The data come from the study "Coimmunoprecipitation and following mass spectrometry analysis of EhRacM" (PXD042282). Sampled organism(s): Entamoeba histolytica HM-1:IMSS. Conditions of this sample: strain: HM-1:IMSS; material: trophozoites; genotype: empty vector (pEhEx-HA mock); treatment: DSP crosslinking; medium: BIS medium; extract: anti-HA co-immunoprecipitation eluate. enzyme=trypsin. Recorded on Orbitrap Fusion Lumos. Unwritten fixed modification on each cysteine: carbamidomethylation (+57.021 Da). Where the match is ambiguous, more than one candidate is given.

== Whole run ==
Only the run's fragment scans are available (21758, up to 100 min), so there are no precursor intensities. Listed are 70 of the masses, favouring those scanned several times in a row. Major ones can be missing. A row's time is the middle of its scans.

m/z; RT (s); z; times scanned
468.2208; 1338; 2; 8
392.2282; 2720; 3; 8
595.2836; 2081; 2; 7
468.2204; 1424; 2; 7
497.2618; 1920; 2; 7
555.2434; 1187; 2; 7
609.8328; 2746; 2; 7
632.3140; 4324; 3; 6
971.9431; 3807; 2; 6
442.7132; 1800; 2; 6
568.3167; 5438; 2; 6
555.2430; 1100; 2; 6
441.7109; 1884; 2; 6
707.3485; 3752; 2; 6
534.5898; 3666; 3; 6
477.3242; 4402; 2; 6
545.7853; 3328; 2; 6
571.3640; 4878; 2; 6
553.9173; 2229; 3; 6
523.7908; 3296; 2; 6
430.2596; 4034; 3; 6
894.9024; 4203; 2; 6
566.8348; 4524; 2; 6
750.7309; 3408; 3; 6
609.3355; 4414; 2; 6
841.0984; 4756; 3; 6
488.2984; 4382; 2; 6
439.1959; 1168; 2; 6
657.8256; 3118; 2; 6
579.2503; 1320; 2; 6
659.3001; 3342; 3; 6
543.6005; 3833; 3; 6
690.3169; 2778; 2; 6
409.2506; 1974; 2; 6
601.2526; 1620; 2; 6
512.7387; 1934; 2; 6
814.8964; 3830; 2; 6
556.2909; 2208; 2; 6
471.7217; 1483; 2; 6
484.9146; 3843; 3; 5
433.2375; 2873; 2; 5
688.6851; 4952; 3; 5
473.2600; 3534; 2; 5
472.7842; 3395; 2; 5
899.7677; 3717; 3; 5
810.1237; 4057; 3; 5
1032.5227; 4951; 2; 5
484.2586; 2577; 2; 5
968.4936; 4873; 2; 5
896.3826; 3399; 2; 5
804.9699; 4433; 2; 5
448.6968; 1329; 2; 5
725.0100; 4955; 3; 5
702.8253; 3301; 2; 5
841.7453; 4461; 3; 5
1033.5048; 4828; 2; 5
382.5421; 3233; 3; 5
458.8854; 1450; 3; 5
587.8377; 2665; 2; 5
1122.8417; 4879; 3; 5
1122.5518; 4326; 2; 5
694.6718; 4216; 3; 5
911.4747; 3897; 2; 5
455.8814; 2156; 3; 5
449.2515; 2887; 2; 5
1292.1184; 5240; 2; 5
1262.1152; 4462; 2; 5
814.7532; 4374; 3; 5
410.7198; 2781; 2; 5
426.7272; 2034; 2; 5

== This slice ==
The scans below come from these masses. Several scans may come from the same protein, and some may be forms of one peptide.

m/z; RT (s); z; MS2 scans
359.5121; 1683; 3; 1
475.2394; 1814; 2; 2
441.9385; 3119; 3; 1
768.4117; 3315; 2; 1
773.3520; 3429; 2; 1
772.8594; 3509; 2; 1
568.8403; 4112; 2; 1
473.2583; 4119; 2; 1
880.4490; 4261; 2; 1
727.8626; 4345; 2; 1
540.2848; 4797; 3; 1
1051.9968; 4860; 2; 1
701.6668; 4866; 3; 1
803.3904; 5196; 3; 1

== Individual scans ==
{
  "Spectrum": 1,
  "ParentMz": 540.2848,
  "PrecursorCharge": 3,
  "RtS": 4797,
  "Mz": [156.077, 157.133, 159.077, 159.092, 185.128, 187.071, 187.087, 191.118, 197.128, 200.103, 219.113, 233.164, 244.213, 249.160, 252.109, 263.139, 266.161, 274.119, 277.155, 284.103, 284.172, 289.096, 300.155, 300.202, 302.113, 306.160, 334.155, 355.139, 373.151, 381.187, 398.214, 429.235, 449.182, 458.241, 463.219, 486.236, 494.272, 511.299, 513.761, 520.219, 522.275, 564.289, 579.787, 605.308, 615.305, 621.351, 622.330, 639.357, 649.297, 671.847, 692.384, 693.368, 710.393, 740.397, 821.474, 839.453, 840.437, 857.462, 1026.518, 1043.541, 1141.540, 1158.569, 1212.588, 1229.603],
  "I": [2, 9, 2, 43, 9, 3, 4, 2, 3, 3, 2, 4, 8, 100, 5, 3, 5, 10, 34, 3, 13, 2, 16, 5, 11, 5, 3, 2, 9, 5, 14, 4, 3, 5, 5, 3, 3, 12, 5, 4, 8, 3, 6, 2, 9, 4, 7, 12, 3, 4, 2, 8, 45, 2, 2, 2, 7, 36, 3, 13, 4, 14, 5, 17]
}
What it could be:
1. IYIADWFAQLNHK (0.99)
Source protein: tyrosine--tRNA ligase (EHI_009240, C4LZ12)
Fragment annotation: 284.172 y2, 398.214 y3, 511.299 y4, 639.357 y5, 710.393 y6, 857.462 y7, 429.235 y7++, 1043.541 y8, 522.275 y8++, 1158.569 y9, 579.787 y9++, 1229.603 y10, 615.305 y10++, 671.847 y11++, 277.155 b2, 266.161 y2-H2O, 381.187 y3-NH3, 494.272 y4-NH3, 622.330 y5-NH3, 693.368 y6-NH3, 840.437 y7-NH3, 1026.518 y8-NH3, 513.761 y8-NH3++, 1141.540 y9-NH3, 1212.588 y10-NH3, 249.160 a2, 157.133 internal-IA-CO, 159.077 internal-AD-CO, 185.128 internal-IA, 187.071 internal-AD, 191.118 internal-FA-CO, 200.103 internal-AQ, 219.113 internal-FA, 252.109 internal-NH, 274.119 internal-DW-CO, 300.155 internal-IAD, 302.113 internal-DW, 306.160 internal-WF-CO, 334.155 internal-WF, 373.151 internal-ADW, 449.182 internal-DWF, 463.219 internal-YIAD, 486.236 internal-IADW, 520.219 internal-ADWF, 159.092 Imm-W

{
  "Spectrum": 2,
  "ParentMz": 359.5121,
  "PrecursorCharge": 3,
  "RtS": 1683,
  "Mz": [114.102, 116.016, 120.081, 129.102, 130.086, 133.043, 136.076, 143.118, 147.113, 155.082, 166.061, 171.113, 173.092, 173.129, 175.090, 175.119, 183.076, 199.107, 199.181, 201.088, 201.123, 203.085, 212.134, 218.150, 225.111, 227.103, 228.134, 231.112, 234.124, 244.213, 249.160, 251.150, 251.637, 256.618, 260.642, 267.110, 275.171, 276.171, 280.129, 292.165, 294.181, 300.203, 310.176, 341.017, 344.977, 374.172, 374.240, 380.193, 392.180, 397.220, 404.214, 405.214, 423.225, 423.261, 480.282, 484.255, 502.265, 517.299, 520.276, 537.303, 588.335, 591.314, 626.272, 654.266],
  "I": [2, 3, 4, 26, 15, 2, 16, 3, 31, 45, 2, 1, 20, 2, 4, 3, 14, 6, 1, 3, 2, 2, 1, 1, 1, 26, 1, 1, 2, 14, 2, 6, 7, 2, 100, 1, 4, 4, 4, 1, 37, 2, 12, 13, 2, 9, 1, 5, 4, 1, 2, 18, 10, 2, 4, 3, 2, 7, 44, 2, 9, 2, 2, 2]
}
What it could be:
1. IHECGGLYK (0.99)
Source protein: tyrosine--tRNA ligase (EHI_009240, C4LZ12)
Fragment annotation: 147.113 y1, 310.176 y2, 423.261 y3, 212.134 y3++, 480.282 y4, 537.303 y5, 251.150 b2, 380.193 b3, 654.266 b6, 129.102 y1-H2O, 130.086 y1-NH3, 292.165 y2-H2O, 520.276 y5-NH3, 260.642 y5-NH3++, 626.272 a6, 143.118 internal-GL-CO, 171.113 internal-GL, 228.134 internal-GGL, 267.110 internal-HE, 133.043 Imm-C(cam), 136.076 Imm-Y

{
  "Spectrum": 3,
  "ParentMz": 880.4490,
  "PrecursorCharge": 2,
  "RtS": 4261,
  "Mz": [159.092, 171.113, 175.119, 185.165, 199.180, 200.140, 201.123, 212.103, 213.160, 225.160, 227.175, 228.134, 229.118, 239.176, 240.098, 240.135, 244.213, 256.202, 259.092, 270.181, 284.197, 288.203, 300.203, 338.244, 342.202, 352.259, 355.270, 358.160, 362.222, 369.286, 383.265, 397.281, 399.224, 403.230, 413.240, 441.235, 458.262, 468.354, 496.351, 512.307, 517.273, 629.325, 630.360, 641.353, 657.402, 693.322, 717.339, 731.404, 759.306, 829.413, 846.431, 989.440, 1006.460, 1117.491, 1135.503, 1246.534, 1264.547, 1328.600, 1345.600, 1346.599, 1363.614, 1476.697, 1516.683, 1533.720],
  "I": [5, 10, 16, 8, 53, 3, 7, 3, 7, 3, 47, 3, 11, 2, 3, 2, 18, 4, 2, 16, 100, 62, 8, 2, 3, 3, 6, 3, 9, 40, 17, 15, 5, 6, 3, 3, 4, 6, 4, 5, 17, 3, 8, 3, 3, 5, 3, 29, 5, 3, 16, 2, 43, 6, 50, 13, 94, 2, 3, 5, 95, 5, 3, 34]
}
What it could be:
1. LLGIVEECDTINDLR (0.99)
Source protein: tyrosine--tRNA ligase (EHI_009240, C4LZ12)
Fragment annotation: 175.119 y1, 288.203 y2, 403.230 y3, 517.273 y4, 630.360 y5, 731.404 y6, 846.431 y7, 1006.460 y8, 1135.503 y9, 1264.547 y10, 1363.614 y11, 1476.697 y12, 1533.720 y13, 227.175 b2, 284.197 b3, 397.281 b4, 496.351 b5, 989.440 y8-NH3, 1117.491 y9-H2O, 1246.534 y10-H2O, 1345.600 y11-H2O, 1346.599 y11-NH3, 1516.683 y13-NH3, 199.180 a2, 256.202 a3, 369.286 a4, 468.354 a5, 171.113 internal-LG, 185.165 internal-IV-CO, 200.140 internal-IN-CO, 201.123 internal-VE-CO, 213.160 internal-IV, 228.134 internal-IN, 229.118 internal-VE, 259.092 internal-EE, 270.181 internal-GIV, 342.202 internal-IVE, 358.160 internal-VEE, 383.265 internal-LGIV, 399.224 internal-GIVE

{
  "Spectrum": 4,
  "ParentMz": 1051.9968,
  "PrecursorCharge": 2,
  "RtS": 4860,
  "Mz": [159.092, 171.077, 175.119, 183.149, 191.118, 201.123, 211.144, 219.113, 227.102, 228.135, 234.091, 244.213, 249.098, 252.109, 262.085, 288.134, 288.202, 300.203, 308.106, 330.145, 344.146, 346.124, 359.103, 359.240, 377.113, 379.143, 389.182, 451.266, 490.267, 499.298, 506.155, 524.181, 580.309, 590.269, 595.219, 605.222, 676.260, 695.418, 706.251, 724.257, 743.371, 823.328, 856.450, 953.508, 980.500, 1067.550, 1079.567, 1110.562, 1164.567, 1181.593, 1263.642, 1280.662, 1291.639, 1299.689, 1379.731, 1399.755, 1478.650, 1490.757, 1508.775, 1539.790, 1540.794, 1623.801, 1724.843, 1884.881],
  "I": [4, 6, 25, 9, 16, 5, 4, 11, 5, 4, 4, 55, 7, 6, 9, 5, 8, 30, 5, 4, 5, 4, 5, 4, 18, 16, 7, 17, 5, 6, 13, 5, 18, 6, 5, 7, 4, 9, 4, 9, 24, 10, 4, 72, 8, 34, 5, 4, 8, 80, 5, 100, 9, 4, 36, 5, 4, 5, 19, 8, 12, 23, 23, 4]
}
What it could be:
1. AFCTDEVVNNPIYEYLR (0.99)
Source protein: tyrosine--tRNA ligase (EHI_009240, C4LZ12)
Fragment annotation: 175.119 y1, 288.202 y2, 451.266 y3, 580.309 y4, 743.371 y5, 856.450 y6, 953.508 y7, 1067.550 y8, 1181.593 y9, 1280.662 y10, 1379.731 y11, 1508.775 y12, 1623.801 y13, 1724.843 y14, 1884.881 y15, 219.113 b2, 379.143 b3, 595.219 b5, 724.257 b6, 823.328 b7, 1164.567 y9-NH3, 1263.642 y10-NH3, 1490.757 y12-H2O, 706.251 b6-H2O, 191.118 a2, 183.149 internal-PI-CO, 211.144 internal-PI, 234.091 internal-CT-CO, 262.085 internal-CT, 308.106 internal-FC, 344.146 internal-DEV, 346.124 internal-TDE, 359.103 internal-CTD-H2O, 377.113 internal-CTD, 506.155 internal-CTDE, 524.181 internal-FCTD

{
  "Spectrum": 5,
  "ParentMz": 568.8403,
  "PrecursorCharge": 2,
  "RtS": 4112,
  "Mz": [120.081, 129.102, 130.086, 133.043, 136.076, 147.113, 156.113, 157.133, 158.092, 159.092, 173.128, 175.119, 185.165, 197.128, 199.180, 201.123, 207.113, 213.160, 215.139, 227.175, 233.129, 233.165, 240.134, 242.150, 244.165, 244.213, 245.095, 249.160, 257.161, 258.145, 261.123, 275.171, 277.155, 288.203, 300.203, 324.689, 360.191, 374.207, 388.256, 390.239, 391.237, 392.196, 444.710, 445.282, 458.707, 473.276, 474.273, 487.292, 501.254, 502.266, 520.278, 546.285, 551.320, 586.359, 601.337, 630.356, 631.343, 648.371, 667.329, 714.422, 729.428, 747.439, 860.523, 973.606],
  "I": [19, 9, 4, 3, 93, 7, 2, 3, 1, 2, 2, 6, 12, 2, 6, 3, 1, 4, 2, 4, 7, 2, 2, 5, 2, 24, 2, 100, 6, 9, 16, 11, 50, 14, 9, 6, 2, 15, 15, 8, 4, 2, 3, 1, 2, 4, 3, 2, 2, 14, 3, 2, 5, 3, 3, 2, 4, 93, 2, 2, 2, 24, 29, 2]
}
What it could be:
1. YIIVPYLQK (0.99)
Source protein: tyrosine--tRNA ligase (EHI_009240, C4LZ12)
Fragment annotation: 147.113 y1, 275.171 y2, 388.256 y3, 551.320 y4, 648.371 y5, 324.689 y5++, 747.439 y6, 860.523 y7, 973.606 y8, 277.155 b2, 390.239 b3, 586.359 b5, 129.102 y1-H2O, 130.086 y1-NH3, 257.161 y2-H2O, 258.145 y2-NH3, 631.343 y5-NH3, 249.160 a2, 185.165 internal-IV-CO, 197.128 internal-VP, 199.180 internal-II-CO, 213.160 internal-IV, 227.175 internal-II, 233.129 internal-PY-CO, 242.150 internal-LQ, 261.123 internal-PY, 360.191 internal-VPY, 374.207 internal-PYL, 473.276 internal-IVPY, 502.266 internal-PYLQ, 136.076 Imm-Y

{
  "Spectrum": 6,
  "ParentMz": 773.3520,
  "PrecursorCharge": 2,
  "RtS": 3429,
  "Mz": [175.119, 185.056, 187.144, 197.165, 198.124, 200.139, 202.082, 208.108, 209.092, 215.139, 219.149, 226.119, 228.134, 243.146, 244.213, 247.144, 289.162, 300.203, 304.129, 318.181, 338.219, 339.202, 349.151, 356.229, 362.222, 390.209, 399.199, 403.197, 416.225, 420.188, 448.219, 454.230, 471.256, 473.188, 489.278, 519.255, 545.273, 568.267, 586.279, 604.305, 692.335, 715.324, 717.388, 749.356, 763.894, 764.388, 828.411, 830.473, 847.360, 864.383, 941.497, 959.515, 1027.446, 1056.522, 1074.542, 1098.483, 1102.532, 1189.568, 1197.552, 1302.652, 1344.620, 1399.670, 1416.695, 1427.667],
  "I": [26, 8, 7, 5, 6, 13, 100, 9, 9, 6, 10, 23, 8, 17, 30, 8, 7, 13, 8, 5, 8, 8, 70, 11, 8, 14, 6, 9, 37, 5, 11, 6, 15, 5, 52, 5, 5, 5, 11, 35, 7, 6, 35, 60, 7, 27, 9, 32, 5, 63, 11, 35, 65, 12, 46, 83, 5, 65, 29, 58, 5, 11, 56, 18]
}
What it could be:
1. SNFVAYN[Deamidated]GFEPSGR (0.99)
Source protein: tyrosine--tRNA ligase (EHI_009240, C4LZ12)
Fragment annotation: 175.119 y1, 416.225 y4, 692.335 y6, 749.356 y7, 864.383 y8, 1027.446 y9, 1098.483 y10, 1197.552 y11, 1344.620 y12, 202.082 b2, 349.151 b3, 448.219 b4, 519.255 b5, 399.199 y4-NH3, 847.360 y8-NH3, 185.056 b2-NH3, 219.149 internal-FV-CO, 247.144 internal-FV, 318.181 internal-FVA

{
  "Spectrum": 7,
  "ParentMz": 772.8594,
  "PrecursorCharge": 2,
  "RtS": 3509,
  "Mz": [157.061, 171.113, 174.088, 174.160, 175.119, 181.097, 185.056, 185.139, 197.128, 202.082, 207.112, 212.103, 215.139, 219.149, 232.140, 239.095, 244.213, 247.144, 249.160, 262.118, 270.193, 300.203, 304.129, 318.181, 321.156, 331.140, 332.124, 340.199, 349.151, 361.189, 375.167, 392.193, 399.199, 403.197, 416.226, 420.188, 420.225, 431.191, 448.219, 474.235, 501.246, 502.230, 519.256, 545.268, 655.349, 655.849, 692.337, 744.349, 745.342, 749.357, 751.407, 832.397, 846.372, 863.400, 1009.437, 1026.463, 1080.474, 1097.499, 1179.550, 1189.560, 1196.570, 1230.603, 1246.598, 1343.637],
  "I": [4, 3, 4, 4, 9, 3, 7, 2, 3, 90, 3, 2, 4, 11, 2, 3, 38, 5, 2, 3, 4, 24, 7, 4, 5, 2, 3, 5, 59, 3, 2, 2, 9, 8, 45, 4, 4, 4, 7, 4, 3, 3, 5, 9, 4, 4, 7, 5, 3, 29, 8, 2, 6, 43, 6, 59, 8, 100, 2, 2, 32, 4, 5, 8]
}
Relative to scan 6, this peptide measures about 0.99 Da lighter. The peaks in common include that scan's b2, b3, b4, b5, y1, y4, y6 and y7. Moved by the same mass: scan 6's y8 to 863.400, y9 to 1026.463, y10 to 1097.499, y11 to 1196.570, y12 to 1343.637.
What it could be:
1. SNFVAYNGFEPSGR (0.99)
Source protein: tyrosine--tRNA ligase (EHI_009240, C4LZ12)
Fragment annotation: 175.119 y1, 232.140 y2, 416.226 y4, 545.268 y5, 692.337 y6, 749.357 y7, 863.400 y8, 1026.463 y9, 1097.499 y10, 1196.570 y11, 1343.637 y12, 202.082 b2, 349.151 b3, 448.219 b4, 519.256 b5, 399.199 y4-NH3, 846.372 y8-NH3, 1009.437 y9-NH3, 1080.474 y10-NH3, 1179.550 y11-NH3, 185.056 b2-NH3, 331.140 b3-H2O, 332.124 b3-NH3, 431.191 b4-NH3, 501.246 b5-H2O, 502.230 b5-NH3, 174.088 a2, 321.156 a3, 420.225 a4, 171.113 internal-VA, 219.149 internal-FV-CO, 247.144 internal-FV, 262.118 internal-NF, 318.181 internal-FVA, 361.189 internal-NFV

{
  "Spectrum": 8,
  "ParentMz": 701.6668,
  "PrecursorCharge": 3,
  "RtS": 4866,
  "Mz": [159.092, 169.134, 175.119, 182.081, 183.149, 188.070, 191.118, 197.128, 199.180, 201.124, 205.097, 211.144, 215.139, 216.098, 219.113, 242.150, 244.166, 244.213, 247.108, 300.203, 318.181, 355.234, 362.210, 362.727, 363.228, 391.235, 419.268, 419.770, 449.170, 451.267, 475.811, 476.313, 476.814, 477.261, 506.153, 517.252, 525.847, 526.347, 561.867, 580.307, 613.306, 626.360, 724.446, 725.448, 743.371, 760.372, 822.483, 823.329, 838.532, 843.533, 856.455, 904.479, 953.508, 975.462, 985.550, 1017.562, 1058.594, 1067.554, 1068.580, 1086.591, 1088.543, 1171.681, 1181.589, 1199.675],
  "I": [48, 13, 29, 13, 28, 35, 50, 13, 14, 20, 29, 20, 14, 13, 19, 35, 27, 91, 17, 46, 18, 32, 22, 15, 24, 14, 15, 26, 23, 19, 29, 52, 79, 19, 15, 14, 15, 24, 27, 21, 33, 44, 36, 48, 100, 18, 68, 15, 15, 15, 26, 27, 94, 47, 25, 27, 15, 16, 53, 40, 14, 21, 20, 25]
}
Same neutral mass as scan 4, in a different charge state and at about the same time. Recurring here: scan 4's y1, y3, y4, y5, y6, y7, y8 and y9.
What it could be:
1. AFCTDEVVNNPIYEYLR (0.99)
Source protein: tyrosine--tRNA ligase (EHI_009240, C4LZ12)
Fragment annotation: 175.119 y1, 451.267 y3, 580.307 y4, 743.371 y5, 856.455 y6, 953.508 y7, 477.261 y7++, 1067.554 y8, 1181.589 y9, 219.113 b2, 823.329 b7, 191.118 a2, 506.153 internal-CTDE

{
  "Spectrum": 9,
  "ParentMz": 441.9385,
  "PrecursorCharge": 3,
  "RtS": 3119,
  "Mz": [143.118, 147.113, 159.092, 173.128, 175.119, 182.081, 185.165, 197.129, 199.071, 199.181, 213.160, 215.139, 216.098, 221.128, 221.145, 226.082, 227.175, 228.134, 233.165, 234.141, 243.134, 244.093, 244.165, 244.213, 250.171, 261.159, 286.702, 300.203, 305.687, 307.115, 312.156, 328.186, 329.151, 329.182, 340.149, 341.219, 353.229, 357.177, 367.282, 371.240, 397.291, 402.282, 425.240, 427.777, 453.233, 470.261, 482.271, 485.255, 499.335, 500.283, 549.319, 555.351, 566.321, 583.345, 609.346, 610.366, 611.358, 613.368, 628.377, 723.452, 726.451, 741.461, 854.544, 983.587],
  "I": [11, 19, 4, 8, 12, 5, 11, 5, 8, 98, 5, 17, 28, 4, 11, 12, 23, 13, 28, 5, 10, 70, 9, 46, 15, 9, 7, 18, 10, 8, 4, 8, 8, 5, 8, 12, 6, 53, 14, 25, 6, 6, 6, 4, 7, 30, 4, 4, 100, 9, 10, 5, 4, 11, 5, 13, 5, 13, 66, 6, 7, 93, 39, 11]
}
What it could be:
1. LINEIIEPVRK (0.99)
Source protein: tyrosine--tRNA ligase (EHI_009240, C4LZ12)
Fragment annotation: 147.113 y1, 402.282 y3, 499.335 y4, 250.171 y4++, 628.377 y5, 741.461 y6, 854.544 y7, 427.777 y7++, 983.587 y8, 549.319 y9++, 227.175 b2, 341.219 b3, 470.261 b4, 583.345 b5, 610.366 y5-H2O, 305.687 y5-H2O++, 723.452 y6-H2O, 453.233 b4-NH3, 566.321 b5-NH3, 199.181 a2, 555.351 a5, 197.129 internal-PV, 215.139 internal-EI-CO, 216.098 internal-NE-CO, 226.082 internal-NE-H2O, 228.134 internal-IN, 243.134 internal-EI, 244.093 internal-NE, 353.229 internal-PVR, 357.177 internal-INE, 482.271 internal-EPVR

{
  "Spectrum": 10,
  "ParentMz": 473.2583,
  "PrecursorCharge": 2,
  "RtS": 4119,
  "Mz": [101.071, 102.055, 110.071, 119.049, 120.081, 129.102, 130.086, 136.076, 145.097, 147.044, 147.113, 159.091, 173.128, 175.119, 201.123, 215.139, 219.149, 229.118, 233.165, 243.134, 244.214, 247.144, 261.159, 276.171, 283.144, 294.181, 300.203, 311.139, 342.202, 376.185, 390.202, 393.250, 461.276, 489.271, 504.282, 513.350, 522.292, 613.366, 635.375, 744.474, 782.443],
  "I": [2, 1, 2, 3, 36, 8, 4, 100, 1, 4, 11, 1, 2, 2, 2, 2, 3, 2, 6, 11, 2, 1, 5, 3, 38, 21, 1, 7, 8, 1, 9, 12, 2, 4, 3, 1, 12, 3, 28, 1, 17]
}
What it could be:
1. YFIEVFK (0.99)
Source protein: tyrosine--tRNA ligase (EHI_009240, C4LZ12)
Fragment annotation: 147.113 y1, 294.181 y2, 393.250 y3, 522.292 y4, 635.375 y5, 782.443 y6, 311.139 b2, 129.102 y1-H2O, 130.086 y1-NH3, 276.171 y2-H2O, 504.282 y4-H2O, 283.144 a2, 201.123 internal-EV-CO, 215.139 internal-IE-CO, 219.149 internal-VF-CO, 229.118 internal-EV, 233.165 internal-FI-CO, 243.134 internal-IE, 247.144 internal-VF, 261.159 internal-FI, 342.202 internal-IEV, 376.185 internal-EVF, 390.202 internal-FIE, 489.271 internal-FIEV, 102.055 Imm-E, 120.081 Imm-F, 136.076 Imm-Y

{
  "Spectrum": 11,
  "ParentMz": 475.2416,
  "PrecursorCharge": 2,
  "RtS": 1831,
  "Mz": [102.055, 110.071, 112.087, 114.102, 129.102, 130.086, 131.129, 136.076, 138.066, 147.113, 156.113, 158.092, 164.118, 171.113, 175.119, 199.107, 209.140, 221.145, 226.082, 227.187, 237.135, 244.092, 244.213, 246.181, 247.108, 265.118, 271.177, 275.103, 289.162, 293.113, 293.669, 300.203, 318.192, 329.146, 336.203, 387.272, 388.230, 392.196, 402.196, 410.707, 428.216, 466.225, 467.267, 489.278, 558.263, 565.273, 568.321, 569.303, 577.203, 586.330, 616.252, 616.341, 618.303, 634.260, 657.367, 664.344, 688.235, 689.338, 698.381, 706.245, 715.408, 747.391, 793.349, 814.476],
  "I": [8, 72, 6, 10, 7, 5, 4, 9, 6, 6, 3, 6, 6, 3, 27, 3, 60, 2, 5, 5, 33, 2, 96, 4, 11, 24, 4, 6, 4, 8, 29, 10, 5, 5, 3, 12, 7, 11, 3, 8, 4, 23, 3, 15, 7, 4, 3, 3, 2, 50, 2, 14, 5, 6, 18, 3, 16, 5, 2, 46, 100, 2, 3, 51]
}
What it could be:
1. EYAPTVNR (0.99)
Source protein: tyrosine--tRNA ligase (EHI_009240, C4LZ12)
Fragment annotation: 175.119 y1, 289.162 y2, 388.230 y3, 489.278 y4, 586.330 y5, 293.669 y5++, 657.367 y6, 293.113 b2, 158.092 y1-NH3, 568.321 y5-H2O, 569.303 y5-NH3, 275.103 b2-H2O, 102.055 a1, 265.118 a2, 112.087 Imm-R-NH3, 136.076 Imm-Y

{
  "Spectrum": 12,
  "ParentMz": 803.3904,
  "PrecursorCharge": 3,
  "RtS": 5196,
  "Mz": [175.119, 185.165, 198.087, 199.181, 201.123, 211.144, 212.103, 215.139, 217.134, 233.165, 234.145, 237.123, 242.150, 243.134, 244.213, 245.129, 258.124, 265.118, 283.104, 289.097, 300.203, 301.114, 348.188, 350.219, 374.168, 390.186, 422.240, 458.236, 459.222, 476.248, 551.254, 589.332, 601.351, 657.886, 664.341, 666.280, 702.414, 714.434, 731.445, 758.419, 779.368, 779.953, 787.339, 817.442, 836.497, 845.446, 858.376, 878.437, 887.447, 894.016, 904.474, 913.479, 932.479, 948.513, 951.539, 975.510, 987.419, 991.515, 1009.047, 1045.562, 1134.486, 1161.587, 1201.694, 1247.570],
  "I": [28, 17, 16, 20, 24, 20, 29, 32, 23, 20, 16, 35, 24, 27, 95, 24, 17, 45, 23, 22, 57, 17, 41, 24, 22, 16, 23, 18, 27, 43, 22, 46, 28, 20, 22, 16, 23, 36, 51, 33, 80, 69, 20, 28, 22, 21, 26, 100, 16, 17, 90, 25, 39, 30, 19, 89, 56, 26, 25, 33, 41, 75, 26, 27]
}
What it could be:
1. ACGIQEGAAEFIWASDLIQNSK (0.99)
Source protein: tyrosine--tRNA ligase (EHI_009240, C4LZ12)
Fragment annotation: 234.145 y2, 348.188 y3, 476.248 y4, 589.332 y5, 702.414 y6, 817.442 y7, 904.474 y8, 975.510 y9, 1161.587 y10, 289.097 b3, 787.339 b8, 858.376 b9, 987.419 b10, 1134.486 b11, 1247.570 b12, 458.236 y4-H2O, 459.222 y4-NH3, 887.447 y8-NH3

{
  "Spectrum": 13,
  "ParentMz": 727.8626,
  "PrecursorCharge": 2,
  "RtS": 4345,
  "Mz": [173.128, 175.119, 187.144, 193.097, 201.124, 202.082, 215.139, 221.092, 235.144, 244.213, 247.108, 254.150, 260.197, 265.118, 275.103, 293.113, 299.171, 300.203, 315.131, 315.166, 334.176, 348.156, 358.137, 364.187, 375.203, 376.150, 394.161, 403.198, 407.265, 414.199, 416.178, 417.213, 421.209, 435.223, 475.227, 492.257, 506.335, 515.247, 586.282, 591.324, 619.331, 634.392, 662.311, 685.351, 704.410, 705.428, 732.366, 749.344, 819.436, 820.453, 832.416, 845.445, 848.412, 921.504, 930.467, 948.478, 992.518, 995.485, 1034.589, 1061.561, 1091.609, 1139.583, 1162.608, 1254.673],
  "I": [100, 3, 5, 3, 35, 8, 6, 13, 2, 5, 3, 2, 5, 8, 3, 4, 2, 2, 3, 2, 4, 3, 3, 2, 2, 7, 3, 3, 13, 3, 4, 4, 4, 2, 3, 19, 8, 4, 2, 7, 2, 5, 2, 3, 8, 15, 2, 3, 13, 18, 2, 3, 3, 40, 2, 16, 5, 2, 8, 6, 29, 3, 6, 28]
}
What it could be:
1. EYTLEDIVPGYR (0.99)
Source protein: tyrosine--tRNA ligase (EHI_009240, C4LZ12)
Fragment annotation: 175.119 y1, 492.257 y4, 591.324 y5, 704.410 y6, 819.436 y7, 948.478 y8, 1061.561 y9, 1162.608 y10, 293.113 b2, 394.161 b3, 475.227 y4-NH3, 930.467 y8-H2O, 275.103 b2-H2O, 376.150 b3-H2O, 265.118 a2, 254.150 internal-VPG, 417.213 internal-VPGY
Likely interfering peptide: TVYGLTDAQVFLK [z=2] - 201.124 b2, 260.197 y2, 364.187 b3, 407.265 y3, 421.209 b4, 506.335 y4, 634.392 y5, 705.428 y6, 820.453 y7, 921.504 y8, 1034.589 y9, 1091.609 y10, 1254.673 y11

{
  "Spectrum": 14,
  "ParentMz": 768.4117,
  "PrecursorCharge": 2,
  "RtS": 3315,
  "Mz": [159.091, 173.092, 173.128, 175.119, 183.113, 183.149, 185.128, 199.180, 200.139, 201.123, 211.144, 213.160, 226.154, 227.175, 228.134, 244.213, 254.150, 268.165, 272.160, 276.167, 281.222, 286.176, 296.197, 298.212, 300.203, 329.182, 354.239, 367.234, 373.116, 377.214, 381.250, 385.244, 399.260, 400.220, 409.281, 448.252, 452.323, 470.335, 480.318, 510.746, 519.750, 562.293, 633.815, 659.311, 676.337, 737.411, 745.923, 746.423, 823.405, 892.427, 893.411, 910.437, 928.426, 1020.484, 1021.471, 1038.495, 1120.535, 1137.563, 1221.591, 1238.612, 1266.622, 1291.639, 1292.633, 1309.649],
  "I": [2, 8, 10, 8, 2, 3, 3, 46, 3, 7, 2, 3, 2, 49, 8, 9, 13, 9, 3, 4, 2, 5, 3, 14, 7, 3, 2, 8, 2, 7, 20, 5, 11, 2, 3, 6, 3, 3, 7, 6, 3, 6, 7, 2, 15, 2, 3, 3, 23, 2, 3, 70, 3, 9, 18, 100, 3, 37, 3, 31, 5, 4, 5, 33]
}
What it could be:
1. LLATVQSFNNATTR (0.99)
Source protein: tyrosine--tRNA ligase (EHI_009240, C4LZ12)
Fragment annotation: 175.119 y1, 276.167 y2, 377.214 y3, 448.252 y4, 562.293 y5, 676.337 y6, 823.405 y7, 910.437 y8, 1038.495 y9, 519.750 y9++, 1137.563 y10, 1238.612 y11, 1309.649 y12, 227.175 b2, 298.212 b3, 399.260 b4, 659.311 y6-NH3, 892.427 y8-H2O, 893.411 y8-NH3, 1020.484 y9-H2O, 1021.471 y9-NH3, 510.746 y9-H2O++, 1120.535 y10-NH3, 1221.591 y11-NH3, 1291.639 y12-H2O, 1292.633 y12-NH3, 381.250 b4-H2O, 480.318 b5-H2O, 199.180 a2, 173.092 internal-AT, 173.128 internal-TV-CO, 183.113 internal-TV-H2O, 185.128 internal-LA, 200.139 internal-VQ-CO, 201.123 internal-TV, 228.134 internal-VQ, 254.150 internal-ATV-H2O, 268.165 internal-LAT-H2O, 272.160 internal-ATV, 286.176 internal-LAT, 329.182 internal-TVQ, 385.244 internal-LATV, 400.220 internal-ATVQ

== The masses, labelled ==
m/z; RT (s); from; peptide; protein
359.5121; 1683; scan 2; IHECGGLYK; tyrosine--tRNA ligase (C4LZ12)
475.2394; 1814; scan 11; EYAPTVNR; tyrosine--tRNA ligase (C4LZ12)
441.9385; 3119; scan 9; LINEIIEPVRK; tyrosine--tRNA ligase (C4LZ12)
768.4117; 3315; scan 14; LLATVQSFNNATTR; tyrosine--tRNA ligase (C4LZ12)
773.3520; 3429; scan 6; SNFVAYN[Deamidated]GFEPSGR; tyrosine--tRNA ligase (C4LZ12)
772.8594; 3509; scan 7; SNFVAYNGFEPSGR; tyrosine--tRNA ligase (C4LZ12)
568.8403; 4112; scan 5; YIIVPYLQK; tyrosine--tRNA ligase (C4LZ12)
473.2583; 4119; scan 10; YFIEVFK; tyrosine--tRNA ligase (C4LZ12)
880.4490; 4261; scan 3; LLGIVEECDTINDLR; tyrosine--tRNA ligase (C4LZ12)
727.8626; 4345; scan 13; EYTLEDIVPGYR; tyrosine--tRNA ligase (C4LZ12)
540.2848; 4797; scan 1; IYIADWFAQLNHK; tyrosine--tRNA ligase (C4LZ12)
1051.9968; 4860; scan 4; AFCTDEVVNNPIYEYLR; tyrosine--tRNA ligase (C4LZ12)
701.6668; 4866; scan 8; AFCTDEVVNNPIYEYLR; tyrosine--tRNA ligase (C4LZ12)
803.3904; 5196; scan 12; ACGIQEGAAEFIWASDLIQNSK; tyrosine--tRNA ligase (C4LZ12)

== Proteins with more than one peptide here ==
- Scans 1, 2, 3, 4, 5, 6, 7, 8, 9, 10, 11, 12, 13 and 14: 12 peptides of tyrosine--tRNA ligase (EHI_009240, C4LZ12). These scans cover residues 21-35, 42-55, 71-92, 106-134, 205-212, 259-284, 291-302, 336-346 and 356-369 of its 369 residues.